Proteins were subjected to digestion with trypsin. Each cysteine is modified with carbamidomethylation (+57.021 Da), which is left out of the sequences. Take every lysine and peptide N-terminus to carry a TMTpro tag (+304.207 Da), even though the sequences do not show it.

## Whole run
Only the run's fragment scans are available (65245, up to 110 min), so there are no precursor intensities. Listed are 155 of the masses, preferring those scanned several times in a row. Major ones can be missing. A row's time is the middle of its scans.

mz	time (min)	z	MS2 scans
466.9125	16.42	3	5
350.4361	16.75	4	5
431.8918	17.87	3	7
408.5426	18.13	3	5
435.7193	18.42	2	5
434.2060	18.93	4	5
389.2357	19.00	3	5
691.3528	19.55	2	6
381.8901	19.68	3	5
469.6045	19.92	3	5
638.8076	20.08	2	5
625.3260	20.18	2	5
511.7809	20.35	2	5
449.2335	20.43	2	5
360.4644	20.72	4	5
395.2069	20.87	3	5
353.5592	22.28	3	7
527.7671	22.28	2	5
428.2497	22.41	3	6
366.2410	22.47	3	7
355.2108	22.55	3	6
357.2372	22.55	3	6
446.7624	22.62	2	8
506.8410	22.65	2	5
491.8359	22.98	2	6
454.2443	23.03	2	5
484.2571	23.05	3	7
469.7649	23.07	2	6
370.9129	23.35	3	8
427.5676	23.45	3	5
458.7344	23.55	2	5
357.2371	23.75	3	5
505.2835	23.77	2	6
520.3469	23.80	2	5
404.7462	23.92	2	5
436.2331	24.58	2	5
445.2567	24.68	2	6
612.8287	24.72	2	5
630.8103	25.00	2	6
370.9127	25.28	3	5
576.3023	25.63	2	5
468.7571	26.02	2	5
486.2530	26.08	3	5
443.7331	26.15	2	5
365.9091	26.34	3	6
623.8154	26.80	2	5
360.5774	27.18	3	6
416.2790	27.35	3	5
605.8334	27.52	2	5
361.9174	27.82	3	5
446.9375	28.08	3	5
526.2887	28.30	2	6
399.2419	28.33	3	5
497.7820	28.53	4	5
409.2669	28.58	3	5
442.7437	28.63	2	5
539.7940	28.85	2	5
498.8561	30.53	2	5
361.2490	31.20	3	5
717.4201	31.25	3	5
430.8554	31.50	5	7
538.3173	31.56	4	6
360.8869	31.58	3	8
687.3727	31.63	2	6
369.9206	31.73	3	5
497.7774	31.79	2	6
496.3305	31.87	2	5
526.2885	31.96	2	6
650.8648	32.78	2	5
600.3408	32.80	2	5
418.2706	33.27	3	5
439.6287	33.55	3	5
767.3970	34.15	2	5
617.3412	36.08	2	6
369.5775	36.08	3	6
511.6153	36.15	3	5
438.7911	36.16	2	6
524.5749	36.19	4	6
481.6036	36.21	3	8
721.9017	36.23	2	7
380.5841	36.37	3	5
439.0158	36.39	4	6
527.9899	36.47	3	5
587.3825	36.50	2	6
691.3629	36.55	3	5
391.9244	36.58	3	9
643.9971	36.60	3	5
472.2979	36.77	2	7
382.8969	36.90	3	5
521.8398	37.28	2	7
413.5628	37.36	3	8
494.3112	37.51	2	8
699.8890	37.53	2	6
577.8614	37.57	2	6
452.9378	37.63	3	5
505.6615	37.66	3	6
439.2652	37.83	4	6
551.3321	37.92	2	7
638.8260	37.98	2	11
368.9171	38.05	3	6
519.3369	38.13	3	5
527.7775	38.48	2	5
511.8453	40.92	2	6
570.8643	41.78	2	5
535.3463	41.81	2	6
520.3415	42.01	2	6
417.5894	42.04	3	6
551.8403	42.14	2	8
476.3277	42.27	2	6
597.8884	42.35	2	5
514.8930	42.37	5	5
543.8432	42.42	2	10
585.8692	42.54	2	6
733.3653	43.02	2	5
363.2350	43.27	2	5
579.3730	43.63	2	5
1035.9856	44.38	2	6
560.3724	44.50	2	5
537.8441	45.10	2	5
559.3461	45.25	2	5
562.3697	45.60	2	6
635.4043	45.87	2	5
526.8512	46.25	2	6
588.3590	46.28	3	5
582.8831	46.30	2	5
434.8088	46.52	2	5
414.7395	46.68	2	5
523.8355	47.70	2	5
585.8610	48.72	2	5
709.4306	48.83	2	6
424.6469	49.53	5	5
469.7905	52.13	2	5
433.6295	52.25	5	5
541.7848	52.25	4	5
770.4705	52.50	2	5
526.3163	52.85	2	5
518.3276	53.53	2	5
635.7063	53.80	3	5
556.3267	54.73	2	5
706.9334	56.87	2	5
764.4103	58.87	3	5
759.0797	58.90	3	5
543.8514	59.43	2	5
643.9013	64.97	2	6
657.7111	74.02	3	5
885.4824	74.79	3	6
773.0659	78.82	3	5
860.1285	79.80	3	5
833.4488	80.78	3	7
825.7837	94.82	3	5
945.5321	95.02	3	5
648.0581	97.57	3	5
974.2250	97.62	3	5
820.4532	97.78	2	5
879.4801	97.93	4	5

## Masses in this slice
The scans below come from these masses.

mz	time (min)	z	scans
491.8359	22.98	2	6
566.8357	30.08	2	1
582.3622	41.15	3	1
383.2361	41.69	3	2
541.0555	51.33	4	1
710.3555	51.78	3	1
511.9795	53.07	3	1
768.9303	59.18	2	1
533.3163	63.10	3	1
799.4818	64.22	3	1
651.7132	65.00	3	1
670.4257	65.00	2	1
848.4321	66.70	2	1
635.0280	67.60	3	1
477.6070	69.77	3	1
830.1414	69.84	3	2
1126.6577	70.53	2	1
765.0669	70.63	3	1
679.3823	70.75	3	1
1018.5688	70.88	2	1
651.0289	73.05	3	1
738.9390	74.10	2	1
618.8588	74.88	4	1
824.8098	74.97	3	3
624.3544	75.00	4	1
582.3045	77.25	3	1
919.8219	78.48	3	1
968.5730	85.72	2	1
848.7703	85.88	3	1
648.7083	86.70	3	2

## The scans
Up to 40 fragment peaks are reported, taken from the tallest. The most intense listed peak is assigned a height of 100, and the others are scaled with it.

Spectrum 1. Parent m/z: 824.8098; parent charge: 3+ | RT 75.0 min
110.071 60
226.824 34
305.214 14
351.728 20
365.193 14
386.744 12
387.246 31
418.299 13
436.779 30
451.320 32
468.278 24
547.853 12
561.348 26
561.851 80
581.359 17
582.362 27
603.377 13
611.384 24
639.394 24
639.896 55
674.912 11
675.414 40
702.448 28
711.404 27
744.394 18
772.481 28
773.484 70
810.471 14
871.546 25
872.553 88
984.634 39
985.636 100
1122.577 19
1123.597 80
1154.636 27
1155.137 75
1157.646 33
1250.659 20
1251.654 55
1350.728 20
Top candidate: LAGGVAVIHVGAPSEVEMK
Probability: 0.99
Peak assignments:
imm. H 110.07
cleaved tag 305.21
internal HVGA 365.19
b1 418.30
y1 451.32
b9^2 561.85
y2 582.36
b4 603.38
b10^2 611.38
b11^2 639.90
b12^2 675.41
b5 702.45
y3 711.40
y11^2 744.39
b6 773.48
y4 810.47
b7 872.55
b8 985.64
y7 1123.60
y9 1251.65
y10 1350.73

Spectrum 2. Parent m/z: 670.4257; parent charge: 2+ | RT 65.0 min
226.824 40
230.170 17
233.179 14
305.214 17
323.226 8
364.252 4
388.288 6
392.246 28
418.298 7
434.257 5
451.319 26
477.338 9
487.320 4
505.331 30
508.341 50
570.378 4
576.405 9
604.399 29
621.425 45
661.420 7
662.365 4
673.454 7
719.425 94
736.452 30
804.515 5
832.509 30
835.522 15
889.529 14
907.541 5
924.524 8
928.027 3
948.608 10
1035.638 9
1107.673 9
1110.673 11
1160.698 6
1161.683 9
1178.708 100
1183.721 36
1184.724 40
Top candidate: SLVDIGK
Probability: 0.99
Peak assignments:
cleaved tag 305.21
a1 364.25
b1 392.25
y1 451.32
a2 477.34
b2-18 487.32
b2 505.33
y2 508.34
a3 576.41
b3 604.40
y3 621.43
parent-18^2 661.42
b4 719.43
y4 736.45
a5 804.52
b5 832.51
y5 835.52
b6 889.53
y6 948.61

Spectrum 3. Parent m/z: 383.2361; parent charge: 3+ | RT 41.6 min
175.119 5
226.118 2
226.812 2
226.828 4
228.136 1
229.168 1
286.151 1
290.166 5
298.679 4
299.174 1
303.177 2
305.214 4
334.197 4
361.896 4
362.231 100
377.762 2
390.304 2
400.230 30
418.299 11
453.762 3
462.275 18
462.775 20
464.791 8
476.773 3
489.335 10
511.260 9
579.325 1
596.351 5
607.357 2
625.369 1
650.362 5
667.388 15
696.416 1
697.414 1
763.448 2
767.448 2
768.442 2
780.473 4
Top candidate: unassigned

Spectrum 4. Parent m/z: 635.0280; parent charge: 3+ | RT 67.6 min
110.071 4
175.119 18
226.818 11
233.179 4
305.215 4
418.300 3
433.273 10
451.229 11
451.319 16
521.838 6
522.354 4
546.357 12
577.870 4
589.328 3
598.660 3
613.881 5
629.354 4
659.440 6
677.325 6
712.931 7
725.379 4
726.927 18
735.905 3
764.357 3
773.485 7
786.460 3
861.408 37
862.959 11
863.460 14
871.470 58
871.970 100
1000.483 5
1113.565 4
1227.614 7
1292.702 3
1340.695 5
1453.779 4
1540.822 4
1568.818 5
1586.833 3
Top candidate: QLLNLRPSPEFER
Probability: 0.99
Peak assignments:
y1 175.12
cleaved tag 305.22
b1 433.27
y3 451.23
b6^2 521.84
b2 546.36
b8^2 613.88
parent-17^3 629.35
b3 659.44
y5 677.33
b10^2 726.93
y12^2 735.91
y6 764.36
b4 773.49
y7 861.41
y8-17 1000.48
y9-17 1113.57
y10-17 1227.61
y11-17 1340.70
y12-17 1453.78

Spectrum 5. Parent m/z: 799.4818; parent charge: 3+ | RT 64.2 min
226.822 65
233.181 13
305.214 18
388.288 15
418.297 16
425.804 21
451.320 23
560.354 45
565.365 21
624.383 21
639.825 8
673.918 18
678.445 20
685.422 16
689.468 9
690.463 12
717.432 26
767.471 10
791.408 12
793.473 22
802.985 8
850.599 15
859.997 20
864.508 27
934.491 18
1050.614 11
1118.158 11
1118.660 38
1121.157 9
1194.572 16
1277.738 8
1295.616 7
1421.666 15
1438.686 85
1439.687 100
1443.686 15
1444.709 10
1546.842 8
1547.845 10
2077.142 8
Top candidate: LKPGDQVSVADLNK
Probability: 0.99
Peak assignments:
cleaved tag 305.21
b1 418.30
b2^2 425.80
y1 451.32
b5^2 560.35
y2 565.37
b6^2 624.38
b7^2 673.92
y3 678.45
b8^2 717.43
y4 793.47
b2 850.60
b11^2 860.00
y5 864.51
y7 1050.61
y9 1277.74
y12 1546.84
y12 isotope 1547.85

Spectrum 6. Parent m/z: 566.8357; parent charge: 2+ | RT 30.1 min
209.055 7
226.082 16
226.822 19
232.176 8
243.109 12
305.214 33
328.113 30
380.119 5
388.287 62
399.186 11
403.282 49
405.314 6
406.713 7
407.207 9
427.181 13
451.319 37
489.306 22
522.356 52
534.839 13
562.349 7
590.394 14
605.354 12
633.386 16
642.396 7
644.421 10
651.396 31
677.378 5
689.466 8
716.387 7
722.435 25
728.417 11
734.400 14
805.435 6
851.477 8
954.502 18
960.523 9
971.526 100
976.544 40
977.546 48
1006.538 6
Top candidate: no confident match

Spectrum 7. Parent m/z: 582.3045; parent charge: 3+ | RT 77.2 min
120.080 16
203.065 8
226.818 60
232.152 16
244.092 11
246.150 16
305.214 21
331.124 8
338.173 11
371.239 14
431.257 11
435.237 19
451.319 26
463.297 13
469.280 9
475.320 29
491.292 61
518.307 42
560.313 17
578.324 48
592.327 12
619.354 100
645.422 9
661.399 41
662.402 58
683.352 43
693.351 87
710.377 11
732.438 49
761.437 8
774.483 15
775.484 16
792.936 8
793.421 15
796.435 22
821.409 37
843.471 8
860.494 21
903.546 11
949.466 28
Top candidate: WSDQQLTFLM(+15.99)R
Probability: 0.99
Peak assignments:
imm. F 120.08
cleaved tag 305.21
internal SDQ 331.12
y3-64 371.24
y3 435.24
a1 463.30
b1 491.29
y4-64 518.31
b2-18 560.31
b2 578.32
y5-64 619.35
y5 683.35
b3 693.35
y6-64 732.44
y6 796.44
b4 821.41
y7-64 860.49
b5 949.47

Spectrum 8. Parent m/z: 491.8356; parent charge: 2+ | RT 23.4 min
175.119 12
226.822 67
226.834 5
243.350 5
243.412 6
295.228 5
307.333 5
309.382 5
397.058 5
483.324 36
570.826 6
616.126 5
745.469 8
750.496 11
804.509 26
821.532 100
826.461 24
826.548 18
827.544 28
Top candidate: not identified

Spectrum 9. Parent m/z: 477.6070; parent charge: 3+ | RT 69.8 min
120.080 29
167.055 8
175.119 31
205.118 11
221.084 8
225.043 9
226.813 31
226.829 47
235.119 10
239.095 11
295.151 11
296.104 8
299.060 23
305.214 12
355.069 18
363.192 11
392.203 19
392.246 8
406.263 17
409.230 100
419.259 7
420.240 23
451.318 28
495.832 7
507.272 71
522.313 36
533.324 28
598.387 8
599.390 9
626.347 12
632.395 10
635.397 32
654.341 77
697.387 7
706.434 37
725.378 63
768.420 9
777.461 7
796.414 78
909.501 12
Top candidate: SDFAALLPHR
Probability: 0.99
Peak assignments:
imm. F 120.08
y1 175.12
y3^2 205.12
internal PH 235.12
y2-17 295.15
cleaved tag 305.21
y3-17 392.20
b1 392.25
y3 409.23
b2 507.27
y4 522.31
a3 626.35
y5 635.40
b3 654.34
a4 697.39
y6 706.43
b4 725.38
a5 768.42
b5 796.41
b6 909.50

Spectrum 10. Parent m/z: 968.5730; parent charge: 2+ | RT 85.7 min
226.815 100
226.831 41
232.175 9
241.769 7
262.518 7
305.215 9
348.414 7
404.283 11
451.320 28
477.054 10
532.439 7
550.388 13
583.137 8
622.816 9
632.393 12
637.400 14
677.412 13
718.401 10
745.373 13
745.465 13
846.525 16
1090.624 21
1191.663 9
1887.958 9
Top candidate: VLDLTPEQVWK
Probability: 0.99
Peak assignments:
cleaved tag 305.22
b1 404.28
y1 451.32
b3 632.39
y2 637.40
b5 846.53
y6 1090.62
y7 1191.66

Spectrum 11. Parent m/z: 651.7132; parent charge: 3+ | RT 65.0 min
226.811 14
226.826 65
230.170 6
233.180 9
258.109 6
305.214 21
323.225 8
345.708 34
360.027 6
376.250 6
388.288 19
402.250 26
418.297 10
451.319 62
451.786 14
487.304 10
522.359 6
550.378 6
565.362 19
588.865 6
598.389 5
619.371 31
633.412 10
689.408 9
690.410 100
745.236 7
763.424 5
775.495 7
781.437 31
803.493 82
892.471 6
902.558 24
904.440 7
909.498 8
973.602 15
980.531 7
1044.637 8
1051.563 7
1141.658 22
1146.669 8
Top candidate: LSNALVAAQQ(+0.98)SNK
Probability: 0.95
Peak assignments:
internal QQ(+0.98) 258.11
cleaved tag 305.21
b1 418.30
y1 451.32
y2 565.36
b3 619.37
b4 690.41
y4-18 763.42
a5 775.50
y4 781.44
b5 803.49
y5-17 892.47
b6 902.56
y5 909.50
b7 973.60
y6 980.53
b8 1044.64
y7 1051.56

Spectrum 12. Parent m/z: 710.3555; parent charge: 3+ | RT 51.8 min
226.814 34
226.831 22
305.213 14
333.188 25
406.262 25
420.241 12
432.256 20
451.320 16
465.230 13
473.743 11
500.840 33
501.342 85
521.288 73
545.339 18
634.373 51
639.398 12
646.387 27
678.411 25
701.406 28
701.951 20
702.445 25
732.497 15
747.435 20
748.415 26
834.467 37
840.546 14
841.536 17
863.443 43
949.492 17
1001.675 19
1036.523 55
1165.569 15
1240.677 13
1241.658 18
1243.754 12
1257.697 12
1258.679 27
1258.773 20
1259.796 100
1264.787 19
Top candidate: TDLNDTESDSTTLVASR
Probability: 0.99
Peak assignments:
cleaved tag 305.21
y3 333.19
b1 406.26
y4 432.26
b2 521.29
y5 545.34
b3 634.37
y6 646.39
y7 747.44
b4 748.42
y8 834.47
b5 863.44
y9 949.49
y10 1036.52
y11 1165.57

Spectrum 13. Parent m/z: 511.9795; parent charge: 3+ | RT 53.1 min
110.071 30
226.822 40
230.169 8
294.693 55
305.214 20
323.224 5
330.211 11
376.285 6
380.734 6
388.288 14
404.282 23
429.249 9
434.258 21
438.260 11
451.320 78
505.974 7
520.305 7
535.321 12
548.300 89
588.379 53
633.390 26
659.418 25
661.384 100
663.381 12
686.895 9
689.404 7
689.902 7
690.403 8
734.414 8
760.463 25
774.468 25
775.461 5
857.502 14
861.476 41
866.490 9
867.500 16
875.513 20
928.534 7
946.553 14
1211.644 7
Top candidate: ENLLTAHK
Probability: 0.99
Peak assignments:
imm. H 110.07
y2^2 294.69
cleaved tag 305.21
y3^2 330.21
y4^2 380.73
b1 434.26
y1 451.32
parent-18^3 505.97
a2 520.31
b2 548.30
y2 588.38
a3 633.39
y3 659.42
b3 661.38
y4 760.46
b4 774.47
b5-18 857.50
b5 875.51
b6-18 928.53
b6 946.55

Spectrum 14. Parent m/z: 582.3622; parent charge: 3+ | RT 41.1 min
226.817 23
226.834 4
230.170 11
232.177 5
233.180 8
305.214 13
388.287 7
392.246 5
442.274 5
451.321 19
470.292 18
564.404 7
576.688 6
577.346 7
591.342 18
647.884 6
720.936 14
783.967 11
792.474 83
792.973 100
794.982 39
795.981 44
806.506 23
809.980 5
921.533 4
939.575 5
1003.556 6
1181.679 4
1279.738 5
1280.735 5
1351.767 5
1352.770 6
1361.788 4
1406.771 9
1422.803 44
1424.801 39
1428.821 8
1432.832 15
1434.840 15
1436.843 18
Top candidate: SKDGGQLK
Probability: 0.99
Peak assignments:
cleaved tag 305.21
b1 392.25
y1 451.32
b3^2 470.29
y2 564.40
parent-17^3 576.69
b6^2 591.34
b7^2 647.88
y5 806.51
y6 921.53
b3 939.58
b6 1181.68

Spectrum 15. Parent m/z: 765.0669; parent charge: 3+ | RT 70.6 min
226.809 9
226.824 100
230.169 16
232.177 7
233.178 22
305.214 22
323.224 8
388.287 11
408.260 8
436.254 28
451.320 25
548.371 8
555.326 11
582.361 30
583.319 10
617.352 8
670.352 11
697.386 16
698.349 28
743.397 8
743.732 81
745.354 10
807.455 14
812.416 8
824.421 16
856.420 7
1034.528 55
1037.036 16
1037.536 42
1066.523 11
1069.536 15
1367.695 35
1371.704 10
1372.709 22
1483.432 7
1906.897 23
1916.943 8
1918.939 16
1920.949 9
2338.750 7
Top candidate: MFDM(+15.99)GFKDDMK
Probability: 0.99
Peak assignments:
cleaved tag 305.21
a1 408.26
b1 436.25
y1 451.32
a2 555.33
y2 582.36
b2 583.32
a3 670.35
y3 697.39
b3 698.35
parent-64^3 743.73
y4 812.42
b9^2 856.42

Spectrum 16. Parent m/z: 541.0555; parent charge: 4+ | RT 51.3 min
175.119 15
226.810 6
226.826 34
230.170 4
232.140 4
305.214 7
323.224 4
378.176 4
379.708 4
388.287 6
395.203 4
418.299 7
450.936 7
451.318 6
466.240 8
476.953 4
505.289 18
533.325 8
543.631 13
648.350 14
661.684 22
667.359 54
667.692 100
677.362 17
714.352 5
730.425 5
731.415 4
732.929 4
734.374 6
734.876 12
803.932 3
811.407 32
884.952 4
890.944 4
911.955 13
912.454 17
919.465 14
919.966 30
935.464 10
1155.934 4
Top candidate: LDDKNRPTFAYGR
Probability: 0.99
Peak assignments:
y1 175.12
y2 232.14
cleaved tag 305.21
y3-17 378.18
y3 395.20
b1 418.30
b6^3 450.94
y4 466.24
y10^3 505.29
b2 533.33
y11^3 543.63
b3 648.35
y6 714.35
y7 811.41

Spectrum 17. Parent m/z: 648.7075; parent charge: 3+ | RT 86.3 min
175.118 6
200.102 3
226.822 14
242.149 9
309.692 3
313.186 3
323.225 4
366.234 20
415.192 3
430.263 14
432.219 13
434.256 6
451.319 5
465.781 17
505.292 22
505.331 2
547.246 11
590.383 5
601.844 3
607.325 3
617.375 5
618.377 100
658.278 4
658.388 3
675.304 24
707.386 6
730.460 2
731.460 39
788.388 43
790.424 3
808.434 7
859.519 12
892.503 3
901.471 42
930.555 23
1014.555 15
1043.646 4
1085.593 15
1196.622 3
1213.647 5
Top candidate: EALIQAIILQDQER
Probability: 0.99
Peak assignments:
y1 175.12
internal QA 200.10
internal IQ 242.15
internal IQA 313.19
y3-17 415.19
y3 432.22
b1 434.26
b2 505.29
y4 547.25
a3 590.38
y10^2 607.33
b3 618.38
y5-17 658.28
y5 675.30
b4 731.46
y6 788.39
b5 859.52
y7 901.47
b6 930.56
y8 1014.56
b7 1043.65
y9 1085.59
y10-17 1196.62
y10 1213.65

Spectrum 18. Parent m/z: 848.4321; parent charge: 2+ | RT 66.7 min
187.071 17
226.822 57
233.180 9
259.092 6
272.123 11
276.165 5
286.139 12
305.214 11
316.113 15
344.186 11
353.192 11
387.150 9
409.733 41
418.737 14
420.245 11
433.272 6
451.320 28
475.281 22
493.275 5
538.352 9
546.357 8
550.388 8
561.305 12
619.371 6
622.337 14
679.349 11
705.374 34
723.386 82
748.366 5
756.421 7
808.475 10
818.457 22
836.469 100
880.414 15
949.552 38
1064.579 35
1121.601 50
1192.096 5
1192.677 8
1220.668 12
Top candidate: DTTTIIDGVGEEAA
Probability: 0.99
Peak assignments:
internal GE 187.07
internal EE 259.09
y3-18 272.12
internal IDG 286.14
cleaved tag 305.21
internal GEE 316.11
internal GEEA 387.15
b1 420.25
b3 622.34
b4-18 705.37
b4 723.39
a5 808.48
b5-18 818.46
b5 836.47
b6 949.55
b7 1064.58
b8 1121.60
a9 1192.68
b9 1220.67

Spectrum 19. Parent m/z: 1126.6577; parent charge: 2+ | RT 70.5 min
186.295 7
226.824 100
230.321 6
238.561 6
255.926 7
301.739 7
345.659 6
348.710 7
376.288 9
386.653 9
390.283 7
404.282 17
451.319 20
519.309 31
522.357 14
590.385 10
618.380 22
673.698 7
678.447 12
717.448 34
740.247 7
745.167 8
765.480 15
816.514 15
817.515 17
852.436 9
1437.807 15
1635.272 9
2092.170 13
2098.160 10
Top candidate: VDVVVGGAGTGGTLSGVAK
Probability: 0.99
Peak assignments:
a1 376.29
b1 404.28
y1 451.32
b2 519.31
y2 522.36
a3 590.39
b3 618.38
y4 678.45
b4 717.45
y5 765.48
b5 816.51

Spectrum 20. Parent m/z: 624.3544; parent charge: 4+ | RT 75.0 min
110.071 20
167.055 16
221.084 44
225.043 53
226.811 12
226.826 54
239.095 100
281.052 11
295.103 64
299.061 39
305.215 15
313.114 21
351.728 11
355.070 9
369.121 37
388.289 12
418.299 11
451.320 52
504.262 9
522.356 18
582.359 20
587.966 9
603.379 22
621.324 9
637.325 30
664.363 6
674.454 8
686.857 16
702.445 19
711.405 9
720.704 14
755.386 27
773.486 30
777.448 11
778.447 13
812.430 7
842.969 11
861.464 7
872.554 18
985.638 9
Compared with scan 1, the neutral mass is about 21.98 Da heavier. Shared peaks include that scan's b4, b5, b6, b7, b8, y1, y2 and y3. Moved by the same mass, divided by the ion's charge: that scan's y11^2 to 755.39.
Top candidate: LAGGVAVIHVGAPSEVEMK and a sodium ion in place of a proton (+21.982 Da), position not fixed by the fragments
Probability: 0.90
Peak assignments:
imm. H 110.07
cleaved tag 305.22
b1 418.30
y1 451.32
y2 582.36
b4 603.38
y9^2 637.33
a5 674.45
y10^2 686.86
b5 702.45
y3 711.41
y11^2 755.39
b6 773.49
b15^2 842.97
y13^2 861.46
b7 872.55
b8 985.64

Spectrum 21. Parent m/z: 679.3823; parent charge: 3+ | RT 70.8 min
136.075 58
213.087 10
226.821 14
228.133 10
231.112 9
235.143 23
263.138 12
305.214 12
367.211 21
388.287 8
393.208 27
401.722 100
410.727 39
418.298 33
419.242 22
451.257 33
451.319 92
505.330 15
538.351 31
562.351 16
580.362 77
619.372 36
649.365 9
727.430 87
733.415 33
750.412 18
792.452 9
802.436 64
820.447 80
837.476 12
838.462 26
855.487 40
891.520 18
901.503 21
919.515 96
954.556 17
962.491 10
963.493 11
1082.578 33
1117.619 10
Top candidate: LSNNSVYVQFEK
Probability: 0.99
Peak assignments:
imm. Y 136.08
internal VQ 228.13
internal VY-28 235.14
internal VY 263.14
cleaved tag 305.21
b1 418.30
y4-18^2 419.24
y1 451.32
b2 505.33
y2-18 562.35
y2 580.36
b3 619.37
y3 727.43
b4 733.42
a5 792.45
b5-18 802.44
b5 820.45
y4-18 837.48
y4-17 838.46
y4 855.49
a6 891.52
b6-18 901.50
b6 919.52
y5 954.56
b7 1082.58
y6 1117.62

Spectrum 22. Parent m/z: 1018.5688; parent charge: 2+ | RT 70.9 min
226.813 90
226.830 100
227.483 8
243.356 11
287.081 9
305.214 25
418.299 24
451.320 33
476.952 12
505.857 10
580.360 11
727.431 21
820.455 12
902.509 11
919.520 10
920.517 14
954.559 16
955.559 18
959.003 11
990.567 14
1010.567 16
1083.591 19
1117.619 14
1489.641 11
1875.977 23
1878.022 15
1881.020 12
The same neutral mass as scan 21, at another charge and at about the same time. Recurring here: scan 21's b1, b5, b6, y1, y2, y3, y5 and y6.
Top candidate: LSNNSVYVQFEK
Probability: 0.99
Peak assignments:
cleaved tag 305.21
b1 418.30
y1 451.32
y2 580.36
y3 727.43
b5 820.46
b6 919.52
y5 954.56
y5 isotope 955.56
y6 1117.62

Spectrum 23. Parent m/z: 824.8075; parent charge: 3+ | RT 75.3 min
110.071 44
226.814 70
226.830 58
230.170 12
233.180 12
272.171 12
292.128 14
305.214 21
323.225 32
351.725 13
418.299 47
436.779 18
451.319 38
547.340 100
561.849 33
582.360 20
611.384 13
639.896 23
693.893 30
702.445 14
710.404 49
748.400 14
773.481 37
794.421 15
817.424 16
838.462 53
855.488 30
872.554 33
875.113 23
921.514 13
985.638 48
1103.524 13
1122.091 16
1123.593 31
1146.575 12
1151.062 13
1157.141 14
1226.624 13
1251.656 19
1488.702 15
The same precursor as scan 1 and at about the same time. Recurring here: scan 1's b8, b9^2, b10^2, b11^2, y1, y2, y7 and y9.
Top candidate: LAGGVAVIHVGAPSEVEMK
Probability: 0.99
Peak assignments:
imm. H 110.07
cleaved tag 305.21
b1 418.30
y1 451.32
b9^2 561.85
y2 582.36
b10^2 611.38
b11^2 639.90
b5 702.45
b6 773.48
b7 872.55
b8 985.64
y7 1123.59
y9 1251.66

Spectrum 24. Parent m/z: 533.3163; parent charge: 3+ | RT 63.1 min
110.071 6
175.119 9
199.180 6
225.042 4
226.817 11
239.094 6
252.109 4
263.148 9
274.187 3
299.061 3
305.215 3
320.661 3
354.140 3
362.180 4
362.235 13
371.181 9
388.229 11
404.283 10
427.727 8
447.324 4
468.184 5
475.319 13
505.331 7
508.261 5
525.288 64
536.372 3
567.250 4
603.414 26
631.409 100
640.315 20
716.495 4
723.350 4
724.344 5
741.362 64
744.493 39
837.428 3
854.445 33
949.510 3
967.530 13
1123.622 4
Top candidate: GLGVLITDHNVR
Probability: 0.80
Lower-ranked matches: GIGVLITDHNVR (0.15)
The I/L forms fit the peaks equally well.
Peak assignments (best match):
imm. H 110.07
y1 175.12
internal HN 252.11
y4^2 263.15
y2 274.19
cleaved tag 305.22
y5^2 320.66
internal TDH 354.14
y6-18^2 362.18
b1 362.24
y6^2 371.18
y3 388.23
y7^2 427.73
a2 447.32
internal TDHN 468.18
b2 475.32
y4-17 508.26
y4 525.29
a4 603.41
b4 631.41
y5 640.32
a5 716.50
y6-18 723.35
y6 741.36
b5 744.49
y7 854.45
y8 967.53
y10 1123.62

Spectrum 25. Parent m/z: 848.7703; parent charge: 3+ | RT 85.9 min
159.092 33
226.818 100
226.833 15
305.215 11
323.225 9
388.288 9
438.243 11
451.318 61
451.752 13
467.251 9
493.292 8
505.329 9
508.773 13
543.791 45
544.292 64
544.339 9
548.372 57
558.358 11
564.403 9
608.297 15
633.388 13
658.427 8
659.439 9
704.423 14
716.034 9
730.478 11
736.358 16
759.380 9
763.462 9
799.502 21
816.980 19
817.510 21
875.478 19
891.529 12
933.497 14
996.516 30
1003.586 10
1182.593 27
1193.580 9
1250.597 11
Top candidate: LLAGASWMAEYGDPDDPK
Probability: 0.90
Peak assignments:
imm. W 159.09
cleaved tag 305.22
y5^2 438.24
y1 451.32
y2 548.37
b4 659.44
b5 730.48
b6-18 799.50
b6 817.51
y5 875.48
b7 1003.59

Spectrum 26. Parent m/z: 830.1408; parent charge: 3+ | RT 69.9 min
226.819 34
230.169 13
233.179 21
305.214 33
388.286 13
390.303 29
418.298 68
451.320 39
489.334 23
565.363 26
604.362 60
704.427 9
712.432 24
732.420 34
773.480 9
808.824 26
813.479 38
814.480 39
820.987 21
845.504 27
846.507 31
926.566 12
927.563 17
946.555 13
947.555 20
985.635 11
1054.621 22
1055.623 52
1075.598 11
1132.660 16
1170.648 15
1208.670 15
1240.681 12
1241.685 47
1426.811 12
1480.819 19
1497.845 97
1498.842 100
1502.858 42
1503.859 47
Relative to scan 1, this peptide measures about 15.99 Da heavier. Shared peaks include scan 1's b1, b6, b8 and y1.
Top candidate: LAGGVAVIHVGAPSEVEM(+15.99)K
Probability: 0.90
Peak assignments:
cleaved tag 305.21
a1 390.30
b1 418.30
y1 451.32
b2 489.33
b6 773.48
b8 985.64
y7-64 1075.60

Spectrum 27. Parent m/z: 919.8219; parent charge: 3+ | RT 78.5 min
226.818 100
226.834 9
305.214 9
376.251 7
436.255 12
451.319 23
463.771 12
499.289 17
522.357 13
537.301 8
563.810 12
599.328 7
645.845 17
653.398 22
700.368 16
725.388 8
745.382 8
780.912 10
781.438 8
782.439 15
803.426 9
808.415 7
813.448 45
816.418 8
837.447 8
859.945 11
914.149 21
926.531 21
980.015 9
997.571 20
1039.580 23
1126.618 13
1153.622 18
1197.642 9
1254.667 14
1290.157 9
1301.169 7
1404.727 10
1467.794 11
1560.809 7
Top candidate: MTYIIAEAGVNHNGSLEMAK
Probability: 0.99
Peak assignments:
cleaved tag 305.21
b1 436.26
y1 451.32
y2 522.36
b2 537.30
y9^2 645.85
y3 653.40
b3 700.37
y12^2 780.91
y4 782.44
b4 813.45
y13^2 816.42
b13^2 859.95
parent-17^3 914.15
b5 926.53
b16-17^2 980.02
b6 997.57
y7 1039.58
b7 1126.62
y8 1153.62
b8 1197.64
b9 1254.67
y10 1404.73
b11 1467.79
y12 1560.81

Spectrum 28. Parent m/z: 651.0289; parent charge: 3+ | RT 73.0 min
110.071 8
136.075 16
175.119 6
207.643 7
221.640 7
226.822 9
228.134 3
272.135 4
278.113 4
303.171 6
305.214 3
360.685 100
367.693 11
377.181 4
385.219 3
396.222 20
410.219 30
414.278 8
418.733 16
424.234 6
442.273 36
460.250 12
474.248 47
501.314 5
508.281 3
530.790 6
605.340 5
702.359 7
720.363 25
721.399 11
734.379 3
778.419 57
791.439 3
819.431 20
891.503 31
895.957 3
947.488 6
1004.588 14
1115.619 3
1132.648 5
Top candidate: HYDVQLIGGYVLNR
Probability: 0.99
Peak assignments:
imm. H 110.07
imm. Y 136.08
y1 175.12
b1^2 221.64
internal VQ 228.13
y2-17 272.14
internal GGY 278.11
b2^2 303.17
cleaved tag 305.21
b3^2 360.69
internal GGYV 377.18
y3-17 385.22
b4^2 410.22
a1 414.28
b1 442.27
b5^2 474.25
y4 501.31
b6^2 530.79
b2 605.34
b3-18 702.36
b3 720.36
y6 721.40
y7 778.42
a4 791.44
b4 819.43
y8 891.50
b5 947.49
y9 1004.59
y10-17 1115.62
y10 1132.65

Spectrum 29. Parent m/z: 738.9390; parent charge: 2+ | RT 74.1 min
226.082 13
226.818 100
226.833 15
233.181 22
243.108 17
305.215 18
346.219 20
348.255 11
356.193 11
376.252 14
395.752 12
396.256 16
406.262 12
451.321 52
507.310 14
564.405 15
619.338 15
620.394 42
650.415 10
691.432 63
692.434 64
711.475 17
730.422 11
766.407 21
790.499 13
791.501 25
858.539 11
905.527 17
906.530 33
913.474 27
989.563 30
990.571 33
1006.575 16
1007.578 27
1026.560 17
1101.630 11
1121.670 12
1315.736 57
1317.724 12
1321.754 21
Top candidate: ANEFFIK
Probability: 0.90
Lower-ranked matches: ANEFFLK (0.05)
The I/L forms fit the peaks equally well.
Peak assignments (best match):
cleaved tag 305.22
a1 348.26
b1 376.25
y1 451.32
y2 564.41
b3 619.34
y3 711.48
parent-17^2 730.42
b4 766.41
y4 858.54
b5 913.47
b6 1026.56
y6 1101.63

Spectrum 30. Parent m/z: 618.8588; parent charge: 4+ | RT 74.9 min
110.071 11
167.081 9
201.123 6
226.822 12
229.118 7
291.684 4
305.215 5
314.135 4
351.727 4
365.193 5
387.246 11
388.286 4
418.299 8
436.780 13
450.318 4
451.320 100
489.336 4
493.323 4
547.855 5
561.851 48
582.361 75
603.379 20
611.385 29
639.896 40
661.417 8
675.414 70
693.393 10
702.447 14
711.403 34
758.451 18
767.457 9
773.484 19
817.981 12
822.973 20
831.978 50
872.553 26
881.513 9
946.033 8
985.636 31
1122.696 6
The same neutral mass as scan 1, in a different charge state and at about the same time. The peaks in common include scan 1's b8, b9^2, b10^2, b11^2, b12^2, y1, y2 and y3.
Top candidate: LAGGVAVIHVGAPSEVEMK
Probability: 0.99
Peak assignments:
imm. H 110.07
internal EV-28 201.12
internal EV 229.12
y2^2 291.68
cleaved tag 305.22
internal PSE 314.14
internal HVGA 365.19
b1 418.30
y1 451.32
b2 489.34
b9^2 561.85
y2 582.36
b4 603.38
b10^2 611.39
b11^2 639.90
b12^2 675.41
y3-18 693.39
b5 702.45
y3 711.40
b14-18^2 758.45
b14^2 767.46
b6 773.48
b15-18^2 822.97
b15^2 831.98
b7 872.55
b16^2 881.51
b17^2 946.03
b8 985.64
b9 1122.70

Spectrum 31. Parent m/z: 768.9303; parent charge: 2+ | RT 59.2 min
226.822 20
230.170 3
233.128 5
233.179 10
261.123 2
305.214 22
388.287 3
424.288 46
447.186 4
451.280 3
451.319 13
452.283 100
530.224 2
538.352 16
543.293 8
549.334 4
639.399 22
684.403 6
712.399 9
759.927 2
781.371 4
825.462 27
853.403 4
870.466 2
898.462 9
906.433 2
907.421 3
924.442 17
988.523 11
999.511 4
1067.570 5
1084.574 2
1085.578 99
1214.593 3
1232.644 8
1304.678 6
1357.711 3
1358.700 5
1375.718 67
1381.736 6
Top candidate: FPYGETSK
Probability: 0.99
Peak assignments:
internal PY-28 233.13
internal PY 261.12
cleaved tag 305.21
a1 424.29
internal PYGE 447.19
y1 451.32
b1 452.28
y2 538.35
y7^2 543.29
b2 549.33
y3 639.40
a3 684.40
b3 712.40
parent-18^2 759.93
y5 825.46
a5 870.47
b5 898.46
y6 988.52
b6 999.51
y7-18 1067.57
y7 1085.58

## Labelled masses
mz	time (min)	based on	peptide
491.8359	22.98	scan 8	unknown
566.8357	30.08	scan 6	unknown
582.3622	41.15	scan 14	SKDGGQLK
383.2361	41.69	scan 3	unknown
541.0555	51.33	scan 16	LDDKNRPTFAYGR
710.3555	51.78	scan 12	TDLNDTESDSTTLVASR
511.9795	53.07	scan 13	ENLLTAHK
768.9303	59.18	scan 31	FPYGETSK
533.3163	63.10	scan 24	GLGVLITDHNVR (I or L uncertain)
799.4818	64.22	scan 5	LKPGDQVSVADLNK
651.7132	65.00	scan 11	LSNALVAAQQ(+0.98)SNK
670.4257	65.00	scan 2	SLVDIGK
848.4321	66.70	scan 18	DTTTIIDGVGEEAA
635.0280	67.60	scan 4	QLLNLRPSPEFER
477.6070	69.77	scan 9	SDFAALLPHR
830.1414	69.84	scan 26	LAGGVAVIHVGAPSEVEM(+15.99)K
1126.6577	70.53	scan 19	VDVVVGGAGTGGTLSGVAK
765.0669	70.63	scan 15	MFDM(+15.99)GFKDDMK
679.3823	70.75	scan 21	LSNNSVYVQFEK
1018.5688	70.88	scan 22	LSNNSVYVQFEK
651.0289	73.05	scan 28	HYDVQLIGGYVLNR
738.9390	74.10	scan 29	ANEFFIK
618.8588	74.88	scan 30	LAGGVAVIHVGAPSEVEMK
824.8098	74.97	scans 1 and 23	LAGGVAVIHVGAPSEVEMK
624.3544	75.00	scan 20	LAGGVAVIHVGAPSEVEMK + a sodium ion in place of a proton (+21.982 Da) (site open)
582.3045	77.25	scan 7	WSDQQLTFLM(+15.99)R
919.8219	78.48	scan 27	MTYIIAEAGVNHNGSLEMAK
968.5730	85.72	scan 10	VLDLTPEQVWK
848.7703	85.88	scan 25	LLAGASWMAEYGDPDDPK
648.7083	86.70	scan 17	EALIQAIILQDQER